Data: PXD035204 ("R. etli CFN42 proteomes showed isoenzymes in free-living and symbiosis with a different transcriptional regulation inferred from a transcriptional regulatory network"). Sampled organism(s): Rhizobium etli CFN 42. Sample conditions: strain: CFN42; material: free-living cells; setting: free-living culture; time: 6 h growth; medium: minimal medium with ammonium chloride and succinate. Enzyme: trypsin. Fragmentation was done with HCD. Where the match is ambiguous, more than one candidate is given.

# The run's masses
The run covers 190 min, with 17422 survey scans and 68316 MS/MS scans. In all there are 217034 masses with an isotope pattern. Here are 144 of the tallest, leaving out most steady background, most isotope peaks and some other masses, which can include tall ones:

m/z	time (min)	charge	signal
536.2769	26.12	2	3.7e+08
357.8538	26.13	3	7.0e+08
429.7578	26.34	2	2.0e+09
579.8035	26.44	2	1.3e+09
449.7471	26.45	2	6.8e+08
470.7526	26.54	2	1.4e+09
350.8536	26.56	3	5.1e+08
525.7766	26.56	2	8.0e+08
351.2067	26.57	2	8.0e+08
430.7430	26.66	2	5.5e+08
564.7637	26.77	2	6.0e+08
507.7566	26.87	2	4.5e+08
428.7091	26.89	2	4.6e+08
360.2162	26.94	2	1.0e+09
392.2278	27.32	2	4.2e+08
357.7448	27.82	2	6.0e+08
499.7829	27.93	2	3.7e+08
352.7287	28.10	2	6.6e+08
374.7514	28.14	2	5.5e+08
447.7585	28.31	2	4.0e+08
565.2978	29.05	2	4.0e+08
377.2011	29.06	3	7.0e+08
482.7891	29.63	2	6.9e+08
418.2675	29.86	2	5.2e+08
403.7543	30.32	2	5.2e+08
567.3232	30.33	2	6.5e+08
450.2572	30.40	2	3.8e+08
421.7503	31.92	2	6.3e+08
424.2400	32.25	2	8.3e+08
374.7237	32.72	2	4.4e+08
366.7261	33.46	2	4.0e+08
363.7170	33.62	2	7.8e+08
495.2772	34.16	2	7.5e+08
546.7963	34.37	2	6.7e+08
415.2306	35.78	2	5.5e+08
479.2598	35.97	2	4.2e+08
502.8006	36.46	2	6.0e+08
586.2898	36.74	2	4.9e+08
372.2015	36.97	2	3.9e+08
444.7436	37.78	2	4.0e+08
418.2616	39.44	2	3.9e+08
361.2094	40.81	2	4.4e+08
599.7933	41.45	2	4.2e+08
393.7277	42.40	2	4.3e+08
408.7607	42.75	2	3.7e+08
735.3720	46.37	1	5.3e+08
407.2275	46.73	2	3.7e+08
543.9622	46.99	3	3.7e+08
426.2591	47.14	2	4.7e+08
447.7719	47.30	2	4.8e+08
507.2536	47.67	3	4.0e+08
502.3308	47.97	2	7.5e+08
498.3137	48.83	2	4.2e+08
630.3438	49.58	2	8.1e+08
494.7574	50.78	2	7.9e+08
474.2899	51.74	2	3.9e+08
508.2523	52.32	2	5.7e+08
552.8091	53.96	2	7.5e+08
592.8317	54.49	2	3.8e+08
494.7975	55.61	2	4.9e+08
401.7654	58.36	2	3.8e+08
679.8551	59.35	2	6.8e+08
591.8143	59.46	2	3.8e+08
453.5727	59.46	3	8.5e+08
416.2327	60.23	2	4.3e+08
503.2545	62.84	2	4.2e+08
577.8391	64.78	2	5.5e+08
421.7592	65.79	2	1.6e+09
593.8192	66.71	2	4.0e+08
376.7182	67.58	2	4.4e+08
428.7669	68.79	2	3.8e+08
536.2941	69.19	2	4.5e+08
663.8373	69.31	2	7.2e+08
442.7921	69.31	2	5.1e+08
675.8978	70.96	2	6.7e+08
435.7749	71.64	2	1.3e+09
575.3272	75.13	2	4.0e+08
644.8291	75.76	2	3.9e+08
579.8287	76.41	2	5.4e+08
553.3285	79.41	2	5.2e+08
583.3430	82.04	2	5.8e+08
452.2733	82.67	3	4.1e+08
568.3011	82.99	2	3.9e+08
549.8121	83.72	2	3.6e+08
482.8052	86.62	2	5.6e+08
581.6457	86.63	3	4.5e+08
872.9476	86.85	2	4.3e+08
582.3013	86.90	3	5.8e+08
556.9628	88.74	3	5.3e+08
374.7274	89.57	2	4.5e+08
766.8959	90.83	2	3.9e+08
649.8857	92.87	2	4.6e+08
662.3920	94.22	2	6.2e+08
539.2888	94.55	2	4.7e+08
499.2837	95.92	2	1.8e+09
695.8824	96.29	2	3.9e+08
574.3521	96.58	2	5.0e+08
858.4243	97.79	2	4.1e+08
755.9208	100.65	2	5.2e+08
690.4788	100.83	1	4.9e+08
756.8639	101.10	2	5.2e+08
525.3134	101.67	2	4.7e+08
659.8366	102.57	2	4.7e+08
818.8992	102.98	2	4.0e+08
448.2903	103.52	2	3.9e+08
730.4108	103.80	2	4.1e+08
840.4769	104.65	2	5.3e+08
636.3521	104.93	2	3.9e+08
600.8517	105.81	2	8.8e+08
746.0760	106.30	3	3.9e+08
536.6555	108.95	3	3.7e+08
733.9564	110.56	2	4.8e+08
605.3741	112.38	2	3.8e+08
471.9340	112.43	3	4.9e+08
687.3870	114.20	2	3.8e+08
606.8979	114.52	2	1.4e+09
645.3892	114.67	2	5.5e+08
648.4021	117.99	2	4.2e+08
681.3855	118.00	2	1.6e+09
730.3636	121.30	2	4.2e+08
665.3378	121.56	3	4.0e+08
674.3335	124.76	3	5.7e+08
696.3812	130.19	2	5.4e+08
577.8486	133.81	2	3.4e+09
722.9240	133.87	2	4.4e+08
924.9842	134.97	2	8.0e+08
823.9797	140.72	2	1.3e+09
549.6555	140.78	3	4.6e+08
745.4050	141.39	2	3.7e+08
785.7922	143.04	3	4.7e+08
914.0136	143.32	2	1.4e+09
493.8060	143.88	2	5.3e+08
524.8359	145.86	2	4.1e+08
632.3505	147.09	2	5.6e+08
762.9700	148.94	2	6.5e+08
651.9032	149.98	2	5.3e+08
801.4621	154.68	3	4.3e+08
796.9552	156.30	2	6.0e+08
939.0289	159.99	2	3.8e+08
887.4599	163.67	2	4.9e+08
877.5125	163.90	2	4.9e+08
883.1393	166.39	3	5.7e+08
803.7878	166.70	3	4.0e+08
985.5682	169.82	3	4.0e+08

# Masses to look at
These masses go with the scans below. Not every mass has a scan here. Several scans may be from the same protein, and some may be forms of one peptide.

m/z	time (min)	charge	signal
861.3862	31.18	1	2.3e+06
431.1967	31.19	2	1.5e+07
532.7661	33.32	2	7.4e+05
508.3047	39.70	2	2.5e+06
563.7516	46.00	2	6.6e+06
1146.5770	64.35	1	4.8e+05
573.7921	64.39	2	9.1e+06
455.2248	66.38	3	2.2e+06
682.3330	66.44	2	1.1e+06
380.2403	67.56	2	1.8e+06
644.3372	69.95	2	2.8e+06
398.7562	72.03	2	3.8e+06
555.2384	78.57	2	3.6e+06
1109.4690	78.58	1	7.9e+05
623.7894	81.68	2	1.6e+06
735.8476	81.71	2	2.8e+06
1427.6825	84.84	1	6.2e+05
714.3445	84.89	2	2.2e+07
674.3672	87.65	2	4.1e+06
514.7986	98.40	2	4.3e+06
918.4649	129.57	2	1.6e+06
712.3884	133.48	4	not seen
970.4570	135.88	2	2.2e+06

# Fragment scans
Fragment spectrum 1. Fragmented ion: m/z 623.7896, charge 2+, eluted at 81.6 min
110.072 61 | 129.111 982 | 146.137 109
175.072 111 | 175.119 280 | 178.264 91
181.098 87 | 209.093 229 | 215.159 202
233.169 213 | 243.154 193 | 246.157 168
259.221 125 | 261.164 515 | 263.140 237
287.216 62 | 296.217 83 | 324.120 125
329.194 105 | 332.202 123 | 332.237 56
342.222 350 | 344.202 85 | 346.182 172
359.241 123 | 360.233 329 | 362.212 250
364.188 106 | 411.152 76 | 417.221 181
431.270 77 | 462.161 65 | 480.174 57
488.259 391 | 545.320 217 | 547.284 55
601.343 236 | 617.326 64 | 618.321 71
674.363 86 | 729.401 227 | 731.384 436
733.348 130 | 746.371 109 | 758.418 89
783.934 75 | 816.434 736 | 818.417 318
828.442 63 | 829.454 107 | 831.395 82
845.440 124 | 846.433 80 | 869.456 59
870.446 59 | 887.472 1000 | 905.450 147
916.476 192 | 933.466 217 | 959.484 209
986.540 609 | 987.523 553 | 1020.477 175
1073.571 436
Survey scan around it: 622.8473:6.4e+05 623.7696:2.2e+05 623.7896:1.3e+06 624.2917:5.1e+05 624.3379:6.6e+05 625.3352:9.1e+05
Peptide: EPDSSGEWLAR [confident, 99%]
Source protein: Protein nucleotidyltransferase YdiU (ydiU, Q2KAV8)
Assignments:
110.072 61 "n/a" | 129.111 982 "n/a" | 146.137 109 "n/a"
175.072 111 "n/a" | 175.119 280 "y1" | 178.264 91 "n/a"
181.098 87 "n/a" | 209.093 229 "b2-H2O" | 215.159 202 "n/a"
233.169 213 "n/a" | 243.154 193 "n/a" | 246.157 168 "y2"
259.221 125 "n/a" | 261.164 515 "n/a" | 263.140 237 "n/a"
287.216 62 "n/a" | 296.217 83 "n/a" | 324.120 125 "b3-H2O"
329.194 105 "n/a" | 332.202 123 "n/a" | 332.237 56 "n/a"
342.222 350 "n/a" | 344.202 85 "n/a" | 346.182 172 "n/a"
359.241 123 "y3" | 360.233 329 "n/a" | 362.212 250 "n/a"
364.188 106 "n/a" | 411.152 76 "b4-H2O" | 417.221 181 "n/a"
431.270 77 "n/a" | 462.161 65 "n/a" | 480.174 57 "n/a"
488.259 391 "n/a" | 545.320 217 "y4" | 547.284 55 "n/a"
601.343 236 "n/a" | 617.326 64 "n/a" | 618.321 71 "n/a"
674.363 86 "y5" | 729.401 227 "n/a" | 731.384 436 "y6"
733.348 130 "n/a" | 746.371 109 "n/a" | 758.418 89 "n/a"
783.934 75 "n/a" | 816.434 736 "n/a" | 818.417 318 "y7"
828.442 63 "n/a" | 829.454 107 "n/a" | 831.395 82 "n/a"
845.440 124 "n/a" | 846.433 80 "n/a" | 869.456 59 "n/a"
870.446 59 "n/a" | 887.472 1000 "n/a" | 905.450 147 "y8"
916.476 192 "n/a" | 933.466 217 "n/a" | 959.484 209 "n/a"
986.540 609 "n/a" | 987.523 553 "n/a" | 1020.477 175 "y9"
1073.571 436 "n/a"

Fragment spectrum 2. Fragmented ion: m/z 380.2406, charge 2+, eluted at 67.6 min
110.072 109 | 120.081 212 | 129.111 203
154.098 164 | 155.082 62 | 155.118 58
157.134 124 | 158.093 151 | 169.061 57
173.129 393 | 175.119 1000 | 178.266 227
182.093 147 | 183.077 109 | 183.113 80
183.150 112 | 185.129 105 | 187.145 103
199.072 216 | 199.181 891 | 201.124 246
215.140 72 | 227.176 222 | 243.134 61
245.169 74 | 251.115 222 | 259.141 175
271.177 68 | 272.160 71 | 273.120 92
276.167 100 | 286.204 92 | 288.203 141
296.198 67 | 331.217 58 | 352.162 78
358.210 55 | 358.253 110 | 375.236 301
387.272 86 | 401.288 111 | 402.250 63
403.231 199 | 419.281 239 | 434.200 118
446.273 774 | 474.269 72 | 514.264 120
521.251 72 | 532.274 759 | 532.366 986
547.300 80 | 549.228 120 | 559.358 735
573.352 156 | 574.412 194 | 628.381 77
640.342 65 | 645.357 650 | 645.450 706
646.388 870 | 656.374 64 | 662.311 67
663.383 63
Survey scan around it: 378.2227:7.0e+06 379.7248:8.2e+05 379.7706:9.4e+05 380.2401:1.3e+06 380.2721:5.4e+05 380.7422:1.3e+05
Peptide: LSLAVTR [confident, 99%]
Source protein: histidine kinase (RHE_CH03009, Q2K5W0)
Assignments:
110.072 109 "n/a" | 120.081 212 "n/a" | 129.111 203 "n/a"
154.098 164 "n/a" | 155.082 62 "n/a" | 155.118 58 "n/a"
157.134 124 "n/a" | 158.093 151 "y1-NH3" | 169.061 57 "n/a"
173.129 393 "a2" | 175.119 1000 "y1" | 178.266 227 "n/a"
182.093 147 "n/a" | 183.077 109 "n/a" | 183.113 80 "b2-H2O"
183.150 112 "n/a" | 185.129 105 "n/a" | 187.145 103 "n/a"
199.072 216 "n/a" | 199.181 891 "n/a" | 201.124 246 "b2"
215.140 72 "n/a" | 227.176 222 "n/a" | 243.134 61 "n/a"
245.169 74 "n/a" | 251.115 222 "n/a" | 259.141 175 "y2-NH3"
271.177 68 "y5-H2O(2+)" | 272.160 71 "int(SLA)" | 273.120 92 "n/a"
276.167 100 "y2" | 286.204 92 "n/a" | 288.203 141 "n/a"
296.198 67 "b3-H2O" | 331.217 58 "n/a" | 352.162 78 "n/a"
358.210 55 "y3-NH3" | 358.253 110 "n/a" | 375.236 301 "y3"
387.272 86 "n/a" | 401.288 111 "n/a" | 402.250 63 "n/a"
403.231 199 "n/a" | 419.281 239 "n/a" | 434.200 118 "n/a"
446.273 774 "y4" | 474.269 72 "n/a" | 514.264 120 "n/a"
521.251 72 "n/a" | 532.274 759 "n/a" | 532.366 986 "n/a"
547.300 80 "n/a" | 549.228 120 "n/a" | 559.358 735 "y5"
573.352 156 "n/a" | 574.412 194 "n/a" | 628.381 77 "y6-H2O"
640.342 65 "n/a" | 645.357 650 "n/a" | 645.450 706 "n/a"
646.388 870 "y6" | 656.374 64 "n/a" | 662.311 67 "n/a"
663.383 63 "n/a"

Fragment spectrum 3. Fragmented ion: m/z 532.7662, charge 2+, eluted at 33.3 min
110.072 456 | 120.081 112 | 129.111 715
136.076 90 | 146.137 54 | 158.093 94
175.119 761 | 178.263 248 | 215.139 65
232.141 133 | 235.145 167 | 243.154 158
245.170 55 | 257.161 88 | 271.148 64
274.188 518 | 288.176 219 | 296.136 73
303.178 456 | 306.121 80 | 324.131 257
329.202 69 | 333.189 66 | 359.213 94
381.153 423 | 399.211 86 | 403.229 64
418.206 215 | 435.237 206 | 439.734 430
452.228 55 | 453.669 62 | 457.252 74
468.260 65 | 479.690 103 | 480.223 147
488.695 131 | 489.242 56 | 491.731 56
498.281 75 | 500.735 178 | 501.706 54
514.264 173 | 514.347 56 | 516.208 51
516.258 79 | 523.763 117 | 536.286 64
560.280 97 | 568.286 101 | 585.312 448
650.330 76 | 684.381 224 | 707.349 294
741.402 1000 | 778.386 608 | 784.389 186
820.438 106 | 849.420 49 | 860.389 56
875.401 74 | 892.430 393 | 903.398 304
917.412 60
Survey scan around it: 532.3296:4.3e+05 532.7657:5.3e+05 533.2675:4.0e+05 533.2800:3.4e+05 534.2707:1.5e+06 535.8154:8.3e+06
Peptide: not identified

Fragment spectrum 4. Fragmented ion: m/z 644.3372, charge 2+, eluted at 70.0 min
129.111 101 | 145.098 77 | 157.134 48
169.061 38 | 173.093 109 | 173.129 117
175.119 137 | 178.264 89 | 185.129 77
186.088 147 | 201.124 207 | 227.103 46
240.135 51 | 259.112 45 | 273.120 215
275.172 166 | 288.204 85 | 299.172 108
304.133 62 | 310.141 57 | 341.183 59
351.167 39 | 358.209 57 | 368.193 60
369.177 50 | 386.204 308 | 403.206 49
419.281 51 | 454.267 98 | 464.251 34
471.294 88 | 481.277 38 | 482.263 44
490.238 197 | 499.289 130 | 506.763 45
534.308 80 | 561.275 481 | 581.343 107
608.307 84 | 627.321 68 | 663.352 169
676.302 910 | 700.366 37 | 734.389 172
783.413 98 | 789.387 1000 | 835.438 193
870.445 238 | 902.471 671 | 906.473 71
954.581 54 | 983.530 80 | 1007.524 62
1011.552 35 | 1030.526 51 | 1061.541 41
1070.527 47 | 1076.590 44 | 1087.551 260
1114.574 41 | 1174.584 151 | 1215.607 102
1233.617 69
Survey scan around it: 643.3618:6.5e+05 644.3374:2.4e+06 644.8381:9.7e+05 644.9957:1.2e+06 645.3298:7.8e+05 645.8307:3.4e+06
Peptide: TAMLSGVSHDLR isolated at M+1 [probable, 90%]
Source protein: histidine kinase (RHE_CH03009, Q2K5W0)
Assignments:
129.111 101 "n/a" | 145.098 77 "a2" | 157.134 48 "n/a"
169.061 38 "n/a" | 173.093 109 "b2" | 173.129 117 "n/a"
175.119 137 "y1" | 178.264 89 "n/a" | 185.129 77 "n/a"
186.088 147 "n/a" | 201.124 207 "n/a" | 227.103 46 "n/a"
240.135 51 "n/a" | 259.112 45 "n/a" | 273.120 215 "n/a"
275.172 166 "n/a" | 288.204 85 "y2" | 299.172 108 "n/a"
304.133 62 "b3" | 310.141 57 "n/a" | 341.183 59 "n/a"
351.167 39 "n/a" | 358.209 57 "n/a" | 368.193 60 "n/a"
369.177 50 "n/a" | 386.204 308 "y3-NH3" | 403.206 49 "n/a"
419.281 51 "n/a" | 454.267 98 "n/a" | 464.251 34 "n/a"
471.294 88 "n/a" | 481.277 38 "n/a" | 482.263 44 "n/a"
490.238 197 "n/a" | 499.289 130 "n/a" | 506.763 45 "n/a"
534.308 80 "n/a" | 561.275 481 "b6" | 581.343 107 "n/a"
608.307 84 "n/a" | 627.321 68 "y5" | 663.352 169 "n/a"
676.302 910 "n/a" | 700.366 37 "n/a" | 734.389 172 "n/a"
783.413 98 "y7" | 789.387 1000 "n/a" | 835.438 193 "n/a"
870.445 238 "y8" | 902.471 671 "n/a" | 906.473 71 "n/a"
954.581 54 "n/a" | 983.530 80 "y9" | 1007.524 62 "n/a"
1011.552 35 "n/a" | 1030.526 51 "n/a" | 1061.541 41 "n/a"
1070.527 47 "n/a" | 1076.590 44 "n/a" | 1087.551 260 "n/a"
1114.574 41 "y10" | 1174.584 151 "n/a" | 1215.607 102 "n/a"
1233.617 69 "n/a"

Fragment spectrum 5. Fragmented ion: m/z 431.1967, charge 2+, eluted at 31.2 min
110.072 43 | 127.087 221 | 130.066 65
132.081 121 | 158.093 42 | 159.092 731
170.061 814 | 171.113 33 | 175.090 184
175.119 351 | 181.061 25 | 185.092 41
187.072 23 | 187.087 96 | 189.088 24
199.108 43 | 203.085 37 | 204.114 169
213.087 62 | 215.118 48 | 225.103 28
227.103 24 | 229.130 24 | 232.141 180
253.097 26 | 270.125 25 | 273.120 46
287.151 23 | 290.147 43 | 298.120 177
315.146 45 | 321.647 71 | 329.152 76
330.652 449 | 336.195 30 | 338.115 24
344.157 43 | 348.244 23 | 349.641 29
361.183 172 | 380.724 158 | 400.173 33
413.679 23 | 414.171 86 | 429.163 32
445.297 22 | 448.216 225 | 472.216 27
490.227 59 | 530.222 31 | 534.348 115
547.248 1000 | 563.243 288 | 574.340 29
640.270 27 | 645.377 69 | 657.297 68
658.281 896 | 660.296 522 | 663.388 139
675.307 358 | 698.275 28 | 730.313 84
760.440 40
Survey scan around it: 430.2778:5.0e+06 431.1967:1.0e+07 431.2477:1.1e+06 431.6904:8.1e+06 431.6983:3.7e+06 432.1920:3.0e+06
Peptide: WQGEADR [confident, 99%]
Source protein: Hypothetical conserved protein (RHE_CH00398, Q2KD66)
Assignments:
110.072 43 "n/a" | 127.087 221 "n/a" | 130.066 65 "n/a"
132.081 121 "n/a" | 158.093 42 "y1-NH3" | 159.092 731 "immonium W"
170.061 814 "n/a" | 171.113 33 "n/a" | 175.090 184 "n/a"
175.119 351 "y1" | 181.061 25 "n/a" | 185.092 41 "n/a"
187.072 23 "int(GE)" | 187.087 96 "n/a" | 189.088 24 "n/a"
199.108 43 "n/a" | 203.085 37 "n/a" | 204.114 169 "n/a"
213.087 62 "n/a" | 215.118 48 "n/a" | 225.103 28 "n/a"
227.103 24 "n/a" | 229.130 24 "n/a" | 232.141 180 "n/a"
253.097 26 "n/a" | 270.125 25 "n/a" | 273.120 46 "y2-NH3"
287.151 23 "a2" | 290.147 43 "y2" | 298.120 177 "b2-NH3"
315.146 45 "b2" | 321.647 71 "n/a" | 329.152 76 "y6-H2O(2+)"
330.652 449 "n/a" | 336.195 30 "n/a" | 338.115 24 "n/a"
344.157 43 "y3-NH3" | 348.244 23 "n/a" | 349.641 29 "n/a"
361.183 172 "y3" | 380.724 158 "n/a" | 400.173 33 "n/a"
413.679 23 "n/a" | 414.171 86 "n/a" | 429.163 32 "n/a"
445.297 22 "n/a" | 448.216 225 "n/a" | 472.216 27 "y4-H2O"
490.227 59 "y4" | 530.222 31 "y5-NH3" | 534.348 115 "n/a"
547.248 1000 "y5" | 563.243 288 "n/a" | 574.340 29 "n/a"
640.270 27 "n/a" | 645.377 69 "n/a" | 657.297 68 "y6-H2O"
658.281 896 "y6-NH3" | 660.296 522 "n/a" | 663.388 139 "n/a"
675.307 358 "y6" | 698.275 28 "n/a" | 730.313 84 "n/a"
760.440 40 "n/a"

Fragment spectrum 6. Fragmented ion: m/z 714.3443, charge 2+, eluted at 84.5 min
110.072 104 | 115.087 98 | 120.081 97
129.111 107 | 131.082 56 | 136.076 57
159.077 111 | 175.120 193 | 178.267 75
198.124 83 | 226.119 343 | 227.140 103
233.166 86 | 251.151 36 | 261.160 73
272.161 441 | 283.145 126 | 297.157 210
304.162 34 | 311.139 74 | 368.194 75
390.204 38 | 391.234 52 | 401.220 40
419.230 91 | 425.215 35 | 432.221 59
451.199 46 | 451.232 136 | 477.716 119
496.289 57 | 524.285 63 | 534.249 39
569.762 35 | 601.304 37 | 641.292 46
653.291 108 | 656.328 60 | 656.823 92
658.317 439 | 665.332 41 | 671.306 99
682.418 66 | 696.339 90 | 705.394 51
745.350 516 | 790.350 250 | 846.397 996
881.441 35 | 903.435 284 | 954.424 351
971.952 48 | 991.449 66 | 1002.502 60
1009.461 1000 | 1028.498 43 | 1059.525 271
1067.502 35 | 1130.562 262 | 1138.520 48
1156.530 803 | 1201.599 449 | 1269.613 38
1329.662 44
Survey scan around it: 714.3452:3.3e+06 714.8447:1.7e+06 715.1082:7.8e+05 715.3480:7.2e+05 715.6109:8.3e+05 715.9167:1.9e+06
Peptide: SAIFYTSPEQER [confident, 99%]
Source protein: Peptide methionine sulfoxide reductase MsrA (msrAb, Q2K237)
Assignments:
110.072 104 "n/a" | 115.087 98 "n/a" | 120.081 97 "immonium F"
129.111 107 "n/a" | 131.082 56 "a2" | 136.076 57 "immonium Y"
159.077 111 "b2" | 175.120 193 "y1" | 178.267 75 "n/a"
198.124 83 "n/a" | 226.119 343 "n/a" | 227.140 103 "n/a"
233.166 86 "int(IF-CO)" | 251.151 36 "n/a" | 261.160 73 "int(IF)"
272.161 441 "b3" | 283.145 126 "int(FY-CO)" | 297.157 210 "n/a"
304.162 34 "y2" | 311.139 74 "int(FY)" | 368.194 75 "n/a"
390.204 38 "n/a" | 391.234 52 "a4" | 401.220 40 "b4-H2O"
419.230 91 "b4" | 425.215 35 "n/a" | 432.221 59 "y3"
451.199 46 "n/a" | 451.232 136 "n/a" | 477.716 119 "n/a"
496.289 57 "n/a" | 524.285 63 "n/a" | 534.249 39 "n/a"
569.762 35 "y9-H2O(2+)" | 601.304 37 "n/a" | 641.292 46 "y5-NH3"
653.291 108 "n/a" | 656.328 60 "n/a" | 656.823 92 "n/a"
658.317 439 "y5" | 665.332 41 "b6-H2O" | 671.306 99 "n/a"
682.418 66 "n/a" | 696.339 90 "n/a" | 705.394 51 "n/a"
745.350 516 "y6" | 790.350 250 "n/a" | 846.397 996 "y7"
881.441 35 "n/a" | 903.435 284 "n/a" | 954.424 351 "n/a"
971.952 48 "n/a" | 991.449 66 "y8-H2O" | 1002.502 60 "n/a"
1009.461 1000 "y8" | 1028.498 43 "n/a" | 1059.525 271 "n/a"
1067.502 35 "n/a" | 1130.562 262 "n/a" | 1138.520 48 "y9-H2O"
1156.530 803 "y9" | 1201.599 449 "n/a" | 1269.613 38 "y10"
1329.662 44 "n/a"

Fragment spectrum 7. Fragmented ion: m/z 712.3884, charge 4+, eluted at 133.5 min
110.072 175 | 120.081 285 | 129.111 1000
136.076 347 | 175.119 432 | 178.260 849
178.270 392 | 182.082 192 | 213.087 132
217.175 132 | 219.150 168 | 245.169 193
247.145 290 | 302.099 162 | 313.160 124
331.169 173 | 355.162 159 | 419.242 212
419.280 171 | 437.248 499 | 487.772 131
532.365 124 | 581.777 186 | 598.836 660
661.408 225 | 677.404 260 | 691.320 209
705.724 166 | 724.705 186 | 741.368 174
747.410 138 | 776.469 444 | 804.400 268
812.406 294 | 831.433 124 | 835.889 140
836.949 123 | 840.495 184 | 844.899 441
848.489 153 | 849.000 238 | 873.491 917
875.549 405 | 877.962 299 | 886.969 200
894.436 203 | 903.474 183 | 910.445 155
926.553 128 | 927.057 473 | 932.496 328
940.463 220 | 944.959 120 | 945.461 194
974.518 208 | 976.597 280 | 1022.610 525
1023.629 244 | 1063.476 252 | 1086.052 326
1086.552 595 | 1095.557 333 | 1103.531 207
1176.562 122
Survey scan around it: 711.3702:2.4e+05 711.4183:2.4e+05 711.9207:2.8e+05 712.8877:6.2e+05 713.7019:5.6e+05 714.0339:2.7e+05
Peptide: no peptide assigned

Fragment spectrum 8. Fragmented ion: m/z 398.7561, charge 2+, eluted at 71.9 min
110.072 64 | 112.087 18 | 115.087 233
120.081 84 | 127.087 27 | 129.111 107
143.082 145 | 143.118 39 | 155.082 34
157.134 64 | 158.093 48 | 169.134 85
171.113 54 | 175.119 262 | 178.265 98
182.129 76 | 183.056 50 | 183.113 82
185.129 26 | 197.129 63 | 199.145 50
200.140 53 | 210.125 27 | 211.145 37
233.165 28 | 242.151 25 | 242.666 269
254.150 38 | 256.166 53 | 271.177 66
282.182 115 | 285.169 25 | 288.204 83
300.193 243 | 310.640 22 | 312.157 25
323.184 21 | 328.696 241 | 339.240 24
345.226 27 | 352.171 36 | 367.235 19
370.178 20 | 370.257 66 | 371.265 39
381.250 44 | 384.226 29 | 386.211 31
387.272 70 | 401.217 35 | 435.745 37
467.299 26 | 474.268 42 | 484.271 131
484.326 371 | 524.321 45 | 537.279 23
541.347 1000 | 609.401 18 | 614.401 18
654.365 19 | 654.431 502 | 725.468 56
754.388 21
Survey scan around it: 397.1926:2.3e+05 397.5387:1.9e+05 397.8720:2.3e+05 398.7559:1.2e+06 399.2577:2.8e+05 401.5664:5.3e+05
Peptide: AALGPVLR [likely, 75%] / AAIGPVLR [unlikely, 25%]
I/L variants: identical fragment masses.
Source protein: Protein nucleotidyltransferase YdiU (ydiU, Q2KAV8)
Assignments (first sequence):
110.072 64 "n/a" | 112.087 18 "immonium R-NH3" | 115.087 233 "a2"
120.081 84 "n/a" | 127.087 27 "int(GP-CO)" | 129.111 107 "n/a"
143.082 145 "b2" | 143.118 39 "int(LG-CO)" | 155.082 34 "int(GP)"
157.134 64 "int(AL-CO)" | 158.093 48 "y1-NH3" | 169.134 85 "int(PV-CO)"
171.113 54 "int(LG)" | 175.119 262 "y1" | 178.265 98 "n/a"
182.129 76 "n/a" | 183.056 50 "n/a" | 183.113 82 "n/a"
185.129 26 "int(AL)" | 197.129 63 "int(PV)" | 199.145 50 "n/a"
200.140 53 "n/a" | 210.125 27 "n/a" | 211.145 37 "n/a"
233.165 28 "n/a" | 242.151 25 "int(ALG)" | 242.666 269 "y4(2+)"
254.150 38 "int(GPV)" | 256.166 53 "b3" | 271.177 66 "y5(2+)"
282.182 115 "n/a" | 285.169 25 "n/a" | 288.204 83 "y2"
300.193 243 "n/a" | 310.640 22 "n/a" | 312.157 25 "n/a"
323.184 21 "n/a" | 328.696 241 "n/a" | 339.240 24 "n/a"
345.226 27 "n/a" | 352.171 36 "n/a" | 367.235 19 "int(LGPV)"
370.178 20 "n/a" | 370.257 66 "n/a" | 371.265 39 "n/a"
381.250 44 "n/a" | 384.226 29 "n/a" | 386.211 31 "n/a"
387.272 70 "y3" | 401.217 35 "n/a" | 435.745 37 "n/a"
467.299 26 "y4-NH3" | 474.268 42 "n/a" | 484.271 131 "n/a"
484.326 371 "y4" | 524.321 45 "y5-NH3" | 537.279 23 "n/a"
541.347 1000 "y5" | 609.401 18 "n/a" | 614.401 18 "n/a"
654.365 19 "n/a" | 654.431 502 "y6" | 725.468 56 "y7"
754.388 21 "n/a"

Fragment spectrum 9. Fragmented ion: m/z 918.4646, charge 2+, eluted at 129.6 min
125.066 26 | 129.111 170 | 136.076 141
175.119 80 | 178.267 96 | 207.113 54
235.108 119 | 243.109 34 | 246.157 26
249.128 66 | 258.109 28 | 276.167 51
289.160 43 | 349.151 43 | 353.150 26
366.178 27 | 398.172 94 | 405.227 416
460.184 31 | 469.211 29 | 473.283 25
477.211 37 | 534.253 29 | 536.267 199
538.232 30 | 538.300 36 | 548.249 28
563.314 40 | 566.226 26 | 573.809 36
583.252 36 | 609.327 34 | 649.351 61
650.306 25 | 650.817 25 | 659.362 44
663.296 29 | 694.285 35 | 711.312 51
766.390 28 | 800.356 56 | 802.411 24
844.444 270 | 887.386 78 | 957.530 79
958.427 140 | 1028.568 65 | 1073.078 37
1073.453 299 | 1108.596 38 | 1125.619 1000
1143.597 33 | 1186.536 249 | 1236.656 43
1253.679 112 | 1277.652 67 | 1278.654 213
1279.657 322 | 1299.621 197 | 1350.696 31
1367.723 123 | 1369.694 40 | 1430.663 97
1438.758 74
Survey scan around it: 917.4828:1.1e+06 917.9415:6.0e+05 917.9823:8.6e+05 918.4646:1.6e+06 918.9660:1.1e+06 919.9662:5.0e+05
Peptide: YAYANQPAIGQWNLAR [confident, 99%]
Source protein: Protein nucleotidyltransferase YdiU (ydiU, Q2KAV8)
Assignments:
125.066 26 "n/a" | 129.111 170 "n/a" | 136.076 141 "immonium Y"
175.119 80 "y1" | 178.267 96 "n/a" | 207.113 54 "a2"
235.108 119 "b2" | 243.109 34 "int(NQ)" | 246.157 26 "y2"
249.128 66 "n/a" | 258.109 28 "n/a" | 276.167 51 "n/a"
289.160 43 "n/a" | 349.151 43 "int(YAN)" | 353.150 26 "n/a"
366.178 27 "n/a" | 398.172 94 "b3" | 405.227 416 "n/a"
460.184 31 "n/a" | 469.211 29 "b4" | 473.283 25 "y4"
477.211 37 "int(YANQ)" | 534.253 29 "n/a" | 536.267 199 "n/a"
538.232 30 "n/a" | 538.300 36 "n/a" | 548.249 28 "n/a"
563.314 40 "y10(2+)" | 566.226 26 "b5-NH3" | 573.809 36 "n/a"
583.252 36 "b5" | 609.327 34 "n/a" | 649.351 61 "n/a"
650.306 25 "n/a" | 650.817 25 "n/a" | 659.362 44 "y5"
663.296 29 "n/a" | 694.285 35 "b6-NH3" | 711.312 51 "b6"
766.390 28 "n/a" | 800.356 56 "n/a" | 802.411 24 "n/a"
844.444 270 "y7" | 887.386 78 "n/a" | 957.530 79 "y8"
958.427 140 "n/a" | 1028.568 65 "y9" | 1073.078 37 "n/a"
1073.453 299 "n/a" | 1108.596 38 "y10-NH3" | 1125.619 1000 "y10"
1143.597 33 "n/a" | 1186.536 249 "n/a" | 1236.656 43 "y11-NH3"
1253.679 112 "y11" | 1277.652 67 "n/a" | 1278.654 213 "n/a"
1279.657 322 "n/a" | 1299.621 197 "n/a" | 1350.696 31 "y12-NH3"
1367.723 123 "y12" | 1369.694 40 "n/a" | 1430.663 97 "n/a"
1438.758 74 "y13"

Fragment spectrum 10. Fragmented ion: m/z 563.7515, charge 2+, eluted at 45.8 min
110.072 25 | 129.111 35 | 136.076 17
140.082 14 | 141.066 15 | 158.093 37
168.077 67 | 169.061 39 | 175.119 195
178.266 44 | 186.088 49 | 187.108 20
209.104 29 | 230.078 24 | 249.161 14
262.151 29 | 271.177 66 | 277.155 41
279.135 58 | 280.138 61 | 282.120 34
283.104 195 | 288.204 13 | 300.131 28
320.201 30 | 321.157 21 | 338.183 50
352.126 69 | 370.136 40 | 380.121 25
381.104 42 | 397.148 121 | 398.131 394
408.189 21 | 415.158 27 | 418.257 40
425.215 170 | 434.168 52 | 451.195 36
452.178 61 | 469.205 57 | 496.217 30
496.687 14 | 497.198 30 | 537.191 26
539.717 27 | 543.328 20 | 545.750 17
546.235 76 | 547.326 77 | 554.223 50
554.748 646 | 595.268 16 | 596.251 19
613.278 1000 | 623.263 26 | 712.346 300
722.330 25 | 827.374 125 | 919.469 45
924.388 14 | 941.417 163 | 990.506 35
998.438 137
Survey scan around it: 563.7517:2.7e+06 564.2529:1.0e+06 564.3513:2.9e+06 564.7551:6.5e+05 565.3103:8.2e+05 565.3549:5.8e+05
Peptide: QGNDVGMSYR [confident, 99%]
Source protein: Peptide methionine sulfoxide reductase MsrA (msrAb, Q2K237)
Assignments:
110.072 25 "n/a" | 129.111 35 "n/a" | 136.076 17 "immonium Y"
140.082 14 "n/a" | 141.066 15 "n/a" | 158.093 37 "a2"
168.077 67 "b2-H2O" | 169.061 39 "b2-NH3" | 175.119 195 "y1"
178.266 44 "n/a" | 186.088 49 "b2" | 187.108 20 "n/a"
209.104 29 "n/a" | 230.078 24 "int(ND)" | 249.161 14 "n/a"
262.151 29 "n/a" | 271.177 66 "n/a" | 277.155 41 "n/a"
279.135 58 "n/a" | 280.138 61 "n/a" | 282.120 34 "b3-H2O"
283.104 195 "b3-NH3" | 288.204 13 "n/a" | 300.131 28 "b3"
320.201 30 "n/a" | 321.157 21 "y2-NH3" | 338.183 50 "y2"
352.126 69 "n/a" | 370.136 40 "n/a" | 380.121 25 "n/a"
381.104 42 "n/a" | 397.148 121 "b4-H2O" | 398.131 394 "b4-NH3"
408.189 21 "y3-NH3" | 415.158 27 "b4" | 418.257 40 "n/a"
425.215 170 "y3" | 434.168 52 "n/a" | 451.195 36 "n/a"
452.178 61 "n/a" | 469.205 57 "n/a" | 496.217 30 "b5-H2O"
496.687 14 "n/a" | 497.198 30 "b5-NH3" | 537.191 26 "n/a"
539.717 27 "n/a" | 543.328 20 "n/a" | 545.750 17 "n/a"
546.235 76 "n/a" | 547.326 77 "n/a" | 554.223 50 "b6-NH3"
554.748 646 "p-H2O(2+)" | 595.268 16 "y5-H2O" | 596.251 19 "y5-NH3"
613.278 1000 "y5" | 623.263 26 "n/a" | 712.346 300 "y6"
722.330 25 "n/a" | 827.374 125 "y7" | 919.469 45 "n/a"
924.388 14 "y8-NH3" | 941.417 163 "y8" | 990.506 35 "n/a"
998.438 137 "y9"

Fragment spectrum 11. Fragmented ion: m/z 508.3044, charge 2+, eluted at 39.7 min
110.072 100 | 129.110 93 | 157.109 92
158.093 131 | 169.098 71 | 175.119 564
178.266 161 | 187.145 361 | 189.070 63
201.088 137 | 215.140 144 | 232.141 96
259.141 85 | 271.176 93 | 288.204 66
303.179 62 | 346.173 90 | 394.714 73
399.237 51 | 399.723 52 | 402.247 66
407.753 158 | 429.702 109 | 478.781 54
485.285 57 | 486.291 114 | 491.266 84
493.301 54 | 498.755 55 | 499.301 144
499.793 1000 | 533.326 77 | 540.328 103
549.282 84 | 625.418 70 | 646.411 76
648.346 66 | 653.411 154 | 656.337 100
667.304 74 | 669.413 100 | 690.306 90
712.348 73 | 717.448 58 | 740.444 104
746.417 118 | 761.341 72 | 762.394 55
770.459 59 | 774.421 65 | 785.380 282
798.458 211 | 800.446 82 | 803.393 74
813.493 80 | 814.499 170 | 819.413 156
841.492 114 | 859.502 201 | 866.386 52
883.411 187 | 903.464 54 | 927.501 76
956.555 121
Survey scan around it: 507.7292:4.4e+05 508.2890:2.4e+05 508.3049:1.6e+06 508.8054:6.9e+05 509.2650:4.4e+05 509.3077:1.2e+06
Peptide: RLNGVISTR [confident, 99%]
Source protein: Peptide methionine sulfoxide reductase MsrA (msrAb, Q2K237)
Assignments:
110.072 100 "n/a" | 129.110 93 "n/a" | 157.109 92 "y1-H2O"
158.093 131 "y1-NH3" | 169.098 71 "n/a" | 175.119 564 "y1"
178.266 161 "n/a" | 187.145 361 "n/a" | 189.070 63 "n/a"
201.088 137 "n/a" | 215.140 144 "n/a" | 232.141 96 "n/a"
259.141 85 "y2-NH3" | 271.176 93 "n/a" | 288.204 66 "n/a"
303.179 62 "n/a" | 346.173 90 "y3-NH3" | 394.714 73 "n/a"
399.237 51 "n/a" | 399.723 52 "n/a" | 402.247 66 "n/a"
407.753 158 "n/a" | 429.702 109 "n/a" | 478.781 54 "n/a"
485.285 57 "n/a" | 486.291 114 "n/a" | 491.266 84 "n/a"
493.301 54 "n/a" | 498.755 55 "n/a" | 499.301 144 "p-H2O(2+)"
499.793 1000 "p-NH3(2+)" | 533.326 77 "n/a" | 540.328 103 "b5"
549.282 84 "n/a" | 625.418 70 "a6" | 646.411 76 "n/a"
648.346 66 "n/a" | 653.411 154 "b6" | 656.337 100 "n/a"
667.304 74 "n/a" | 669.413 100 "n/a" | 690.306 90 "n/a"
712.348 73 "n/a" | 717.448 58 "n/a" | 740.444 104 "b7"
746.417 118 "y7" | 761.341 72 "n/a" | 762.394 55 "n/a"
770.459 59 "n/a" | 774.421 65 "n/a" | 785.380 282 "n/a"
798.458 211 "n/a" | 800.446 82 "n/a" | 803.393 74 "n/a"
813.493 80 "a8" | 814.499 170 "n/a" | 819.413 156 "n/a"
841.492 114 "b8" | 859.502 201 "y8" | 866.386 52 "n/a"
883.411 187 "n/a" | 903.464 54 "n/a" | 927.501 76 "n/a"
956.555 121 "n/a"
Likely co-fragmented peptide: MGNYM[+15.9949]VQR (2+, m/z 507.73): b2 189.070, y2 303.179, y3 402.247, y4 549.282, y5 712.348, y7 883.411

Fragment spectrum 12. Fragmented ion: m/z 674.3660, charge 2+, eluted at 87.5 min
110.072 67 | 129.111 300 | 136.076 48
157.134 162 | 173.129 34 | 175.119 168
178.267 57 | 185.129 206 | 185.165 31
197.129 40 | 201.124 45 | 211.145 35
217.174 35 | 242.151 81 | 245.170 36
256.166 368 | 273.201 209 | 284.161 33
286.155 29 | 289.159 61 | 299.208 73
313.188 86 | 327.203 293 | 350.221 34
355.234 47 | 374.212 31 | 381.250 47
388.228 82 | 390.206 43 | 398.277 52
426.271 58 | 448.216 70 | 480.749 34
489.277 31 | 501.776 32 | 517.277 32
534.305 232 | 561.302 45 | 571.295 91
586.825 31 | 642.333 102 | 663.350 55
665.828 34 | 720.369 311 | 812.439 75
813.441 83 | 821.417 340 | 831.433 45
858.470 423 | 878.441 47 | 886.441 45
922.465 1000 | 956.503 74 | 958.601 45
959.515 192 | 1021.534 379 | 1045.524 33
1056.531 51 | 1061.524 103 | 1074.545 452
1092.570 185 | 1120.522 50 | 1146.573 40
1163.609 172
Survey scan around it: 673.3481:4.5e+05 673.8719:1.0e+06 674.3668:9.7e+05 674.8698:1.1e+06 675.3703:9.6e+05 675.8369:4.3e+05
Peptide: ALAAVTTGEPVYR [confident, 99%]
Source protein: Protein nucleotidyltransferase YdiU (ydiU, Q2KAV8)
Assignments:
110.072 67 "n/a" | 129.111 300 "n/a" | 136.076 48 "immonium Y"
157.134 162 "a2" | 173.129 34 "int(VT-CO)" | 175.119 168 "y1"
178.267 57 "n/a" | 185.129 206 "b2" | 185.165 31 "n/a"
197.129 40 "int(PV)" | 201.124 45 "int(VT)" | 211.145 35 "n/a"
217.174 35 "n/a" | 242.151 81 "int(AAV)" | 245.170 36 "n/a"
256.166 368 "b3" | 273.201 209 "n/a" | 284.161 33 "n/a"
286.155 29 "n/a" | 289.159 61 "n/a" | 299.208 73 "a4"
313.188 86 "n/a" | 327.203 293 "b4" | 350.221 34 "n/a"
355.234 47 "int(LAAV)" | 374.212 31 "n/a" | 381.250 47 "n/a"
388.228 82 "n/a" | 390.206 43 "n/a" | 398.277 52 "a5"
426.271 58 "b5" | 448.216 70 "n/a" | 480.749 34 "n/a"
489.277 31 "n/a" | 501.776 32 "n/a" | 517.277 32 "y4-NH3"
534.305 232 "y4" | 561.302 45 "n/a" | 571.295 91 "n/a"
586.825 31 "n/a" | 642.333 102 "n/a" | 663.350 55 "y5"
665.828 34 "n/a" | 720.369 311 "y6" | 812.439 75 "n/a"
813.441 83 "n/a" | 821.417 340 "y7" | 831.433 45 "n/a"
858.470 423 "n/a" | 878.441 47 "n/a" | 886.441 45 "n/a"
922.465 1000 "y8" | 956.503 74 "n/a" | 958.601 45 "n/a"
959.515 192 "n/a" | 1021.534 379 "y9" | 1045.524 33 "n/a"
1056.531 51 "n/a" | 1061.524 103 "n/a" | 1074.545 452 "n/a"
1092.570 185 "y10" | 1120.522 50 "n/a" | 1146.573 40 "y11-NH3"
1163.609 172 "y11"

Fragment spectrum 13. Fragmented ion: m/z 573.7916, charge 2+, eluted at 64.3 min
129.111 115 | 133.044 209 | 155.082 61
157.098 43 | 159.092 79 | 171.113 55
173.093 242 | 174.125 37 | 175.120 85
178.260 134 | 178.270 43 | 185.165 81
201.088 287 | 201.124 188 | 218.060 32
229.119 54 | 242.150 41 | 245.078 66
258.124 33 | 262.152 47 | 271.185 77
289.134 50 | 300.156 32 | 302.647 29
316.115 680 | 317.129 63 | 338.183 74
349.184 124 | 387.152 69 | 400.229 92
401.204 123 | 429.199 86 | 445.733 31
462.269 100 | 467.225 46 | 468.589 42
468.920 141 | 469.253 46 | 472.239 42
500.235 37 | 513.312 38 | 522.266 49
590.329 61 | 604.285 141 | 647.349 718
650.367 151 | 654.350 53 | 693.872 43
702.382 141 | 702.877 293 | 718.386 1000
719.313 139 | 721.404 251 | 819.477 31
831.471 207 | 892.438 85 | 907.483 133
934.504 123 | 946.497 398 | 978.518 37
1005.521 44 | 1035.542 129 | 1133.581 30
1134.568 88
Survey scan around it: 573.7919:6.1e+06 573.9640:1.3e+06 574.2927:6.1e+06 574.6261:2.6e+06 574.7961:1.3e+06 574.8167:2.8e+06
Peptide: AEDIAGQLSSR [confident, 99%]
Source protein: Hypothetical conserved protein (RHE_CH00398, Q2KD66)
Assignments:
129.111 115 "n/a" | 133.044 209 "n/a" | 155.082 61 "n/a"
157.098 43 "n/a" | 159.092 79 "n/a" | 171.113 55 "n/a"
173.093 242 "a2" | 174.125 37 "n/a" | 175.120 85 "y1"
178.260 134 "n/a" | 178.270 43 "n/a" | 185.165 81 "n/a"
201.088 287 "b2" | 201.124 188 "int(LS)" | 218.060 32 "n/a"
229.119 54 "int(DI)" | 242.150 41 "int(QL)" | 245.078 66 "int(ED)"
258.124 33 "n/a" | 262.152 47 "y2" | 271.185 77 "n/a"
289.134 50 "n/a" | 300.156 32 "int(DIA)" | 302.647 29 "n/a"
316.115 680 "b3" | 317.129 63 "n/a" | 338.183 74 "n/a"
349.184 124 "y3" | 387.152 69 "n/a" | 400.229 92 "n/a"
401.204 123 "a4" | 429.199 86 "b4" | 445.733 31 "n/a"
462.269 100 "y4" | 467.225 46 "n/a" | 468.589 42 "n/a"
468.920 141 "n/a" | 469.253 46 "n/a" | 472.239 42 "a5"
500.235 37 "b5" | 513.312 38 "n/a" | 522.266 49 "n/a"
590.329 61 "y5" | 604.285 141 "n/a" | 647.349 718 "y6"
650.367 151 "n/a" | 654.350 53 "n/a" | 693.872 43 "n/a"
702.382 141 "n/a" | 702.877 293 "n/a" | 718.386 1000 "y7"
719.313 139 "n/a" | 721.404 251 "n/a" | 819.477 31 "n/a"
831.471 207 "y8" | 892.438 85 "n/a" | 907.483 133 "n/a"
934.504 123 "n/a" | 946.497 398 "y9" | 978.518 37 "n/a"
1005.521 44 "n/a" | 1035.542 129 "n/a" | 1133.581 30 "n/a"
1134.568 88 "n/a"

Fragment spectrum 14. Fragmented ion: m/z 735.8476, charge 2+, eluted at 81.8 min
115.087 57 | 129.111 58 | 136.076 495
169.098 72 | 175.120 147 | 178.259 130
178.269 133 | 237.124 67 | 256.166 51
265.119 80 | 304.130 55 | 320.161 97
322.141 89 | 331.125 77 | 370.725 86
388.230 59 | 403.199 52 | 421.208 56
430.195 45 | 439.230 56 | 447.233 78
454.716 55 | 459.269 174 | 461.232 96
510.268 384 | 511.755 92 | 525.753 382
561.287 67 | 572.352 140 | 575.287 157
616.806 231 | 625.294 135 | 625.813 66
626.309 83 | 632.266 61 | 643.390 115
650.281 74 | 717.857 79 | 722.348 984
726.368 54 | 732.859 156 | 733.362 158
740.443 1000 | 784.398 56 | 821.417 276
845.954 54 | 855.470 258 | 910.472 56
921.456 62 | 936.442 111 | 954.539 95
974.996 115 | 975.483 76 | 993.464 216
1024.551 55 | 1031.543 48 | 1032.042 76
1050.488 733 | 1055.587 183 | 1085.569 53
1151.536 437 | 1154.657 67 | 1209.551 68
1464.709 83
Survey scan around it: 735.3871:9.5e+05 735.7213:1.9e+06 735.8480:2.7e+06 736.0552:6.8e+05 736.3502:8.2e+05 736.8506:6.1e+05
Peptide: VGYTGGDVPN[+0.9840]ATYR [confident, 99%]
Source protein: Peptide methionine sulfoxide reductase MsrA (msrAb, Q2K237)
Assignments:
115.087 57 "n/a" | 129.111 58 "n/a" | 136.076 495 "immonium Y"
169.098 72 "n/a" | 175.120 147 "y1" | 178.259 130 "n/a"
178.269 133 "n/a" | 237.124 67 "int(YT-CO)" | 256.166 51 "n/a"
265.119 80 "int(YT)" | 304.130 55 "int(GYT-H2O)" | 320.161 97 "b3"
322.141 89 "int(GYT)" | 331.125 77 "int(TGGD)" | 370.725 86 "n/a"
388.230 59 "n/a" | 403.199 52 "b4-H2O" | 421.208 56 "b4"
430.195 45 "n/a" | 439.230 56 "y3" | 447.233 78 "n/a"
454.716 55 "n/a" | 459.269 174 "n/a" | 461.232 96 "n/a"
510.268 384 "y4" | 511.755 92 "n/a" | 525.753 382 "n/a"
561.287 67 "n/a" | 572.352 140 "n/a" | 575.287 157 "n/a"
616.806 231 "n/a" | 625.294 135 "y5" | 625.813 66 "n/a"
626.309 83 "n/a" | 632.266 61 "b7-H2O" | 643.390 115 "n/a"
650.281 74 "b7" | 717.857 79 "n/a" | 722.348 984 "y6"
726.368 54 "n/a" | 732.859 156 "n/a" | 733.362 158 "n/a"
740.443 1000 "n/a" | 784.398 56 "n/a" | 821.417 276 "y7"
845.954 54 "n/a" | 855.470 258 "n/a" | 910.472 56 "n/a"
921.456 62 "n/a" | 936.442 111 "y8" | 954.539 95 "n/a"
974.996 115 "n/a" | 975.483 76 "n/a" | 993.464 216 "y9"
1024.551 55 "n/a" | 1031.543 48 "n/a" | 1032.042 76 "n/a"
1050.488 733 "y10" | 1055.587 183 "n/a" | 1085.569 53 "n/a"
1151.536 437 "y11" | 1154.657 67 "n/a" | 1209.551 68 "n/a"
1464.709 83 "n/a"

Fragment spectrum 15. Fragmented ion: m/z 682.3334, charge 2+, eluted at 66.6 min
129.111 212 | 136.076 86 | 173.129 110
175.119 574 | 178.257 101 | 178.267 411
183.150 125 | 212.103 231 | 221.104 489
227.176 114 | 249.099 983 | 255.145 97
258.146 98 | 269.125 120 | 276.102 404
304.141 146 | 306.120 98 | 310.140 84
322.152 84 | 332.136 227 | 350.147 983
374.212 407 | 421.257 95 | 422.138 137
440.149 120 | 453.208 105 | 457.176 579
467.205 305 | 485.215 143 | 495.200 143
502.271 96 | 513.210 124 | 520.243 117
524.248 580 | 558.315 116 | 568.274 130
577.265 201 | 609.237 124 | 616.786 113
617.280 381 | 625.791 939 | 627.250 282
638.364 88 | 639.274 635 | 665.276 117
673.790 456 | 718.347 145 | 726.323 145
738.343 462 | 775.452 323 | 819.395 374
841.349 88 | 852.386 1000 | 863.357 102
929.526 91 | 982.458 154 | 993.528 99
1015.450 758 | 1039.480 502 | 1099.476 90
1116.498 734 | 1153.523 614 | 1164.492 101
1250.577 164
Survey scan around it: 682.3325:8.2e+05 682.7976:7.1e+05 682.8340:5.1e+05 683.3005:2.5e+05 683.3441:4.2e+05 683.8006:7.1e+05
Peptide: IPNGYTC[+57.0215]HFVR [confident, 99%]
Source protein: Peptide methionine sulfoxide reductase MsrA (msrAb, Q2K237)
Assignments:
129.111 212 "n/a" | 136.076 86 "immonium Y" | 173.129 110 "n/a"
175.119 574 "y1" | 178.257 101 "n/a" | 178.267 411 "n/a"
183.150 125 "a2" | 212.103 231 "n/a" | 221.104 489 "n/a"
227.176 114 "n/a" | 249.099 983 "n/a" | 255.145 97 "n/a"
258.146 98 "n/a" | 269.125 120 "int(PNG)" | 276.102 404 "n/a"
304.141 146 "n/a" | 306.120 98 "n/a" | 310.140 84 "n/a"
322.152 84 "n/a" | 332.136 227 "n/a" | 350.147 983 "n/a"
374.212 407 "n/a" | 421.257 95 "y3" | 422.138 137 "n/a"
440.149 120 "n/a" | 453.208 105 "n/a" | 457.176 579 "n/a"
467.205 305 "n/a" | 485.215 143 "n/a" | 495.200 143 "n/a"
502.271 96 "n/a" | 513.210 124 "n/a" | 520.243 117 "y8(2+)"
524.248 580 "n/a" | 558.315 116 "y4" | 568.274 130 "n/a"
577.265 201 "y9(2+)" | 609.237 124 "n/a" | 616.786 113 "y10-H2O(2+)"
617.280 381 "y10-NH3(2+)" | 625.791 939 "y10(2+)" | 627.250 282 "n/a"
638.364 88 "n/a" | 639.274 635 "n/a" | 665.276 117 "n/a"
673.790 456 "n/a" | 718.347 145 "y5" | 726.323 145 "n/a"
738.343 462 "n/a" | 775.452 323 "n/a" | 819.395 374 "y6"
841.349 88 "n/a" | 852.386 1000 "n/a" | 863.357 102 "n/a"
929.526 91 "n/a" | 982.458 154 "y7" | 993.528 99 "n/a"
1015.450 758 "n/a" | 1039.480 502 "y8" | 1099.476 90 "n/a"
1116.498 734 "n/a" | 1153.523 614 "y9" | 1164.492 101 "n/a"
1250.577 164 "y10"

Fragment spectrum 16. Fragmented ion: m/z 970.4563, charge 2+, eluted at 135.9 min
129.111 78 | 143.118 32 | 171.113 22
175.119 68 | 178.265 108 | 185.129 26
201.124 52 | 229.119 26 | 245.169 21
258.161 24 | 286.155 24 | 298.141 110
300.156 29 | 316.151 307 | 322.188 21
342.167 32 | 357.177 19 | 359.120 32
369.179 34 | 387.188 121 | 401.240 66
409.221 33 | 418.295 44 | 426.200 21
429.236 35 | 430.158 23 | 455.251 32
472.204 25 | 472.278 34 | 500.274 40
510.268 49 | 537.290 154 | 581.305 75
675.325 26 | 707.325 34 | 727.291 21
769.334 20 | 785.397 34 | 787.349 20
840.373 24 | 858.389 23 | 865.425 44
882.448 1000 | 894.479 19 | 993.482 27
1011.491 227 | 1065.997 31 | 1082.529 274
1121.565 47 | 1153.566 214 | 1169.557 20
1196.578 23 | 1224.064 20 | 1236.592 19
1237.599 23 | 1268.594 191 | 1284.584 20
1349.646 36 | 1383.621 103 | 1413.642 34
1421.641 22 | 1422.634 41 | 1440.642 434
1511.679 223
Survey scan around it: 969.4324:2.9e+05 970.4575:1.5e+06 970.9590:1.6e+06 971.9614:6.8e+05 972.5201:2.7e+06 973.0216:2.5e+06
Peptide: LSDLAGDDAAEPGFATSFR [confident, 99%]
Source protein: Protein nucleotidyltransferase YdiU (ydiU, Q2KAV8)
Assignments:
129.111 78 "n/a" | 143.118 32 "n/a" | 171.113 22 "n/a"
175.119 68 "y1" | 178.265 108 "n/a" | 185.129 26 "int(LA)"
201.124 52 "b2" | 229.119 26 "int(DL)" | 245.169 21 "n/a"
258.161 24 "n/a" | 286.155 24 "n/a" | 298.141 110 "b3-H2O"
300.156 29 "int(DLA)" | 316.151 307 "b3" | 322.188 21 "y2"
342.167 32 "n/a" | 357.177 19 "int(DLAG)" | 359.120 32 "int(AGDD)"
369.179 34 "int(AAEP)" | 387.188 121 "int(SDLA)" | 401.240 66 "a4"
409.221 33 "y3" | 418.295 44 "n/a" | 426.200 21 "n/a"
429.236 35 "b4" | 430.158 23 "n/a" | 455.251 32 "n/a"
472.204 25 "n/a" | 472.278 34 "a5" | 500.274 40 "b5"
510.268 49 "y4" | 537.290 154 "n/a" | 581.305 75 "y5"
675.325 26 "n/a" | 707.325 34 "n/a" | 727.291 21 "n/a"
769.334 20 "b8-H2O" | 785.397 34 "y7" | 787.349 20 "b8"
840.373 24 "b9-H2O" | 858.389 23 "b9" | 865.425 44 "y8-NH3"
882.448 1000 "y8" | 894.479 19 "n/a" | 993.482 27 "y9-H2O"
1011.491 227 "y9" | 1065.997 31 "n/a" | 1082.529 274 "y10"
1121.565 47 "n/a" | 1153.566 214 "y11" | 1169.557 20 "n/a"
1196.578 23 "n/a" | 1224.064 20 "n/a" | 1236.592 19 "n/a"
1237.599 23 "n/a" | 1268.594 191 "y12" | 1284.584 20 "n/a"
1349.646 36 "n/a" | 1383.621 103 "y13" | 1413.642 34 "n/a"
1421.641 22 "n/a" | 1422.634 41 "y14-H2O" | 1440.642 434 "y14"
1511.679 223 "y15"

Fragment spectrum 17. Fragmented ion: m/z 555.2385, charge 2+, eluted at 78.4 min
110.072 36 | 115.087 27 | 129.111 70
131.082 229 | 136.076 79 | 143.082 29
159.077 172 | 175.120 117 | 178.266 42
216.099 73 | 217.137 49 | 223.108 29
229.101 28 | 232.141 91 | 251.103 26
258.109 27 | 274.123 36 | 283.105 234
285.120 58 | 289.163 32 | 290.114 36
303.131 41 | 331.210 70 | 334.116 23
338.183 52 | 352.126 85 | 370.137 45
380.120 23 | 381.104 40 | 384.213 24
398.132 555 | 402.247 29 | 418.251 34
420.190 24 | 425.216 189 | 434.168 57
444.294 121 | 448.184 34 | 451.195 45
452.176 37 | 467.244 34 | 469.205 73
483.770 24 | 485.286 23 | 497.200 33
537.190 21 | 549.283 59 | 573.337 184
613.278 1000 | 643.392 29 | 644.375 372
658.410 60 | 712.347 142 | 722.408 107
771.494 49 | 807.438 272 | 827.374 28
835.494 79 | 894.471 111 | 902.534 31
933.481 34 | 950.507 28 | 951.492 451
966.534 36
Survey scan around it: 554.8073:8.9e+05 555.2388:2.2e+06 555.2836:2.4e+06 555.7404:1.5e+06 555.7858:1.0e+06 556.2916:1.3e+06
Relative to scan 10, this peptide measures about 17.03 Da lighter. The peaks in common include that scan's y1, y2, y3, y5, y6 and y7. Moved by the same mass: that scan's b3 to 283.105, b4 to 398.132.
Peptide: [-17.0265]-QGNDVGMSYR [confident, 99%]
Source protein: Peptide methionine sulfoxide reductase MsrA (msrAb, Q2K237)
Assignments:
110.072 36 "n/a" | 115.087 27 "n/a" | 129.111 70 "n/a"
131.082 229 "n/a" | 136.076 79 "immonium Y" | 143.082 29 "n/a"
159.077 172 "n/a" | 175.120 117 "y1" | 178.266 42 "n/a"
216.099 73 "n/a" | 217.137 49 "n/a" | 223.108 29 "n/a"
229.101 28 "n/a" | 232.141 91 "n/a" | 251.103 26 "n/a"
258.109 27 "n/a" | 274.123 36 "n/a" | 283.105 234 "b3"
285.120 58 "n/a" | 289.163 32 "n/a" | 290.114 36 "n/a"
303.131 41 "n/a" | 331.210 70 "n/a" | 334.116 23 "n/a"
338.183 52 "y2" | 352.126 85 "n/a" | 370.137 45 "a4"
380.120 23 "b4-H2O" | 381.104 40 "b4-NH3" | 384.213 24 "n/a"
398.132 555 "b4" | 402.247 29 "n/a" | 418.251 34 "n/a"
420.190 24 "n/a" | 425.216 189 "y3" | 434.168 57 "n/a"
444.294 121 "n/a" | 448.184 34 "n/a" | 451.195 45 "n/a"
452.176 37 "n/a" | 467.244 34 "n/a" | 469.205 73 "a5"
483.770 24 "n/a" | 485.286 23 "n/a" | 497.200 33 "b5"
537.190 21 "b6-NH3" | 549.283 59 "n/a" | 573.337 184 "n/a"
613.278 1000 "y5" | 643.392 29 "n/a" | 644.375 372 "n/a"
658.410 60 "n/a" | 712.347 142 "y6" | 722.408 107 "n/a"
771.494 49 "n/a" | 807.438 272 "n/a" | 827.374 28 "y7"
835.494 79 "n/a" | 894.471 111 "n/a" | 902.534 31 "n/a"
933.481 34 "n/a" | 950.507 28 "n/a" | 951.492 451 "n/a"
966.534 36 "n/a"

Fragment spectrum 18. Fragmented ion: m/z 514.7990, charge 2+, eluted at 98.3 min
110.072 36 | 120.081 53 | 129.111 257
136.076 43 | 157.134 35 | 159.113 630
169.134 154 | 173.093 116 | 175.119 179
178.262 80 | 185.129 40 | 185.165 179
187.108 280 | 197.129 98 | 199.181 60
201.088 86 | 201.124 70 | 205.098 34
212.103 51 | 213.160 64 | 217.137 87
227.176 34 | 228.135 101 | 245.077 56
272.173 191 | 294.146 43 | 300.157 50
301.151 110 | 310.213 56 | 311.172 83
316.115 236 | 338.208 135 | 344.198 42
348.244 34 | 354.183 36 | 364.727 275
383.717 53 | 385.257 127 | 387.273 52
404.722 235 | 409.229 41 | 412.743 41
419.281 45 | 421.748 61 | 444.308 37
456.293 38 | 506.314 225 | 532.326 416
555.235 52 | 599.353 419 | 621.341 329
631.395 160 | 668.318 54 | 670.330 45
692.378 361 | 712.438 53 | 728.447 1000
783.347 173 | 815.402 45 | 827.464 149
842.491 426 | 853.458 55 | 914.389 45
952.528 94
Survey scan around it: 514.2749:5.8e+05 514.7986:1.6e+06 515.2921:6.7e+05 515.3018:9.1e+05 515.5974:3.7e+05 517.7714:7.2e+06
Peptide: SVNPVFIPR [confident, 99%]
Source protein: Protein nucleotidyltransferase YdiU (ydiU, Q2KAV8)
Assignments:
110.072 36 "n/a" | 120.081 53 "immonium F" | 129.111 257 "n/a"
136.076 43 "n/a" | 157.134 35 "n/a" | 159.113 630 "a2"
169.134 154 "int(PV-CO)" | 173.093 116 "n/a" | 175.119 179 "y1"
178.262 80 "n/a" | 185.129 40 "n/a" | 185.165 179 "n/a"
187.108 280 "b2" | 197.129 98 "int(PV)" | 199.181 60 "n/a"
201.088 86 "n/a" | 201.124 70 "n/a" | 205.098 34 "n/a"
212.103 51 "int(NP)" | 213.160 64 "n/a" | 217.137 87 "n/a"
227.176 34 "n/a" | 228.135 101 "n/a" | 245.077 56 "n/a"
272.173 191 "y2" | 294.146 43 "n/a" | 300.157 50 "n/a"
301.151 110 "b3" | 310.213 56 "n/a" | 311.172 83 "int(VNP)"
316.115 236 "n/a" | 338.208 135 "n/a" | 344.198 42 "int(PVF)"
348.244 34 "n/a" | 354.183 36 "n/a" | 364.727 275 "y6(2+)"
383.717 53 "n/a" | 385.257 127 "y3" | 387.273 52 "n/a"
404.722 235 "n/a" | 409.229 41 "n/a" | 412.743 41 "n/a"
419.281 45 "n/a" | 421.748 61 "y7(2+)" | 444.308 37 "n/a"
456.293 38 "n/a" | 506.314 225 "n/a" | 532.326 416 "y4"
555.235 52 "n/a" | 599.353 419 "n/a" | 621.341 329 "n/a"
631.395 160 "y5" | 668.318 54 "n/a" | 670.330 45 "n/a"
692.378 361 "n/a" | 712.438 53 "n/a" | 728.447 1000 "y6"
783.347 173 "n/a" | 815.402 45 "n/a" | 827.464 149 "n/a"
842.491 426 "y7" | 853.458 55 "n/a" | 914.389 45 "n/a"
952.528 94 "n/a"

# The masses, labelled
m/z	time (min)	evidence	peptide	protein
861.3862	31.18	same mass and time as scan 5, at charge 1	WQGEADR	Hypothetical conserved protein (Q2KD66)
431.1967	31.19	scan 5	WQGEADR	Hypothetical conserved protein (Q2KD66)
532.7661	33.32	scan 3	unknown	-
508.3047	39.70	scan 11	RLNGVISTR	msrAb
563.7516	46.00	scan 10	QGNDVGMSYR	msrAb
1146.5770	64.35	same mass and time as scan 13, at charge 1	AEDIAGQLSSR	Hypothetical conserved protein (Q2KD66)
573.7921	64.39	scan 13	AEDIAGQLSSR	Hypothetical conserved protein (Q2KD66)
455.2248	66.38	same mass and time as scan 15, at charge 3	IPNGYTC[+57.0215]HFVR	msrAb
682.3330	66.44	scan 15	IPNGYTC[+57.0215]HFVR	msrAb
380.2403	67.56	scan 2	LSLAVTR	histidine kinase (Q2K5W0)
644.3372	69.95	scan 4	TAMLSGVSHDLR isolated at M+1	histidine kinase (Q2K5W0)
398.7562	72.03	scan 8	AALGPVLR (I or L uncertain)	ydiU
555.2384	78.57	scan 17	[-17.0265]-QGNDVGMSYR	msrAb
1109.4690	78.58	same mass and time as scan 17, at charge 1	[-17.0265]-QGNDVGMSYR	msrAb
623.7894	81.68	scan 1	EPDSSGEWLAR	ydiU
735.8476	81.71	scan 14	VGYTGGDVPN[+0.9840]ATYR	msrAb
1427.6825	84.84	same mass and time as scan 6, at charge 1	SAIFYTSPEQER	msrAb
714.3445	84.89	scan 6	SAIFYTSPEQER	msrAb
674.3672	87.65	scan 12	ALAAVTTGEPVYR	ydiU
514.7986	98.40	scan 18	SVNPVFIPR	ydiU
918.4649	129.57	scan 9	YAYANQPAIGQWNLAR	ydiU
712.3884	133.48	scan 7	unknown	-
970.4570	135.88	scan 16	LSDLAGDDAAEPGFATSFR	ydiU

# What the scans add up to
- Scans 1, 8, 9, 12, 16 and 18: 6 peptides of Protein nucleotidyltransferase YdiU (ydiU, Q2KAV8). These scans cover residues 134-141, 159-171, 293-308, 385-414 and 435-443 of its 500 residues.
- Scans 2 and 4: 2 peptides of histidine kinase (RHE_CH03009, Q2K5W0). These scans cover residues 68-74 and 257-268 of its 458 residues.
- Scans 5 and 13: 2 peptides of Hypothetical conserved protein (RHE_CH00398, Q2KD66). These scans cover residues 89-95 and 100-110 of its 110 residues.
- Scans 6, 10, 11, 14, 15 and 17: 5 peptides of Peptide methionine sulfoxide reductase MsrA (msrAb, Q2K237). These scans cover residues 22-44, 83-104 and 147-157 of its 169 residues.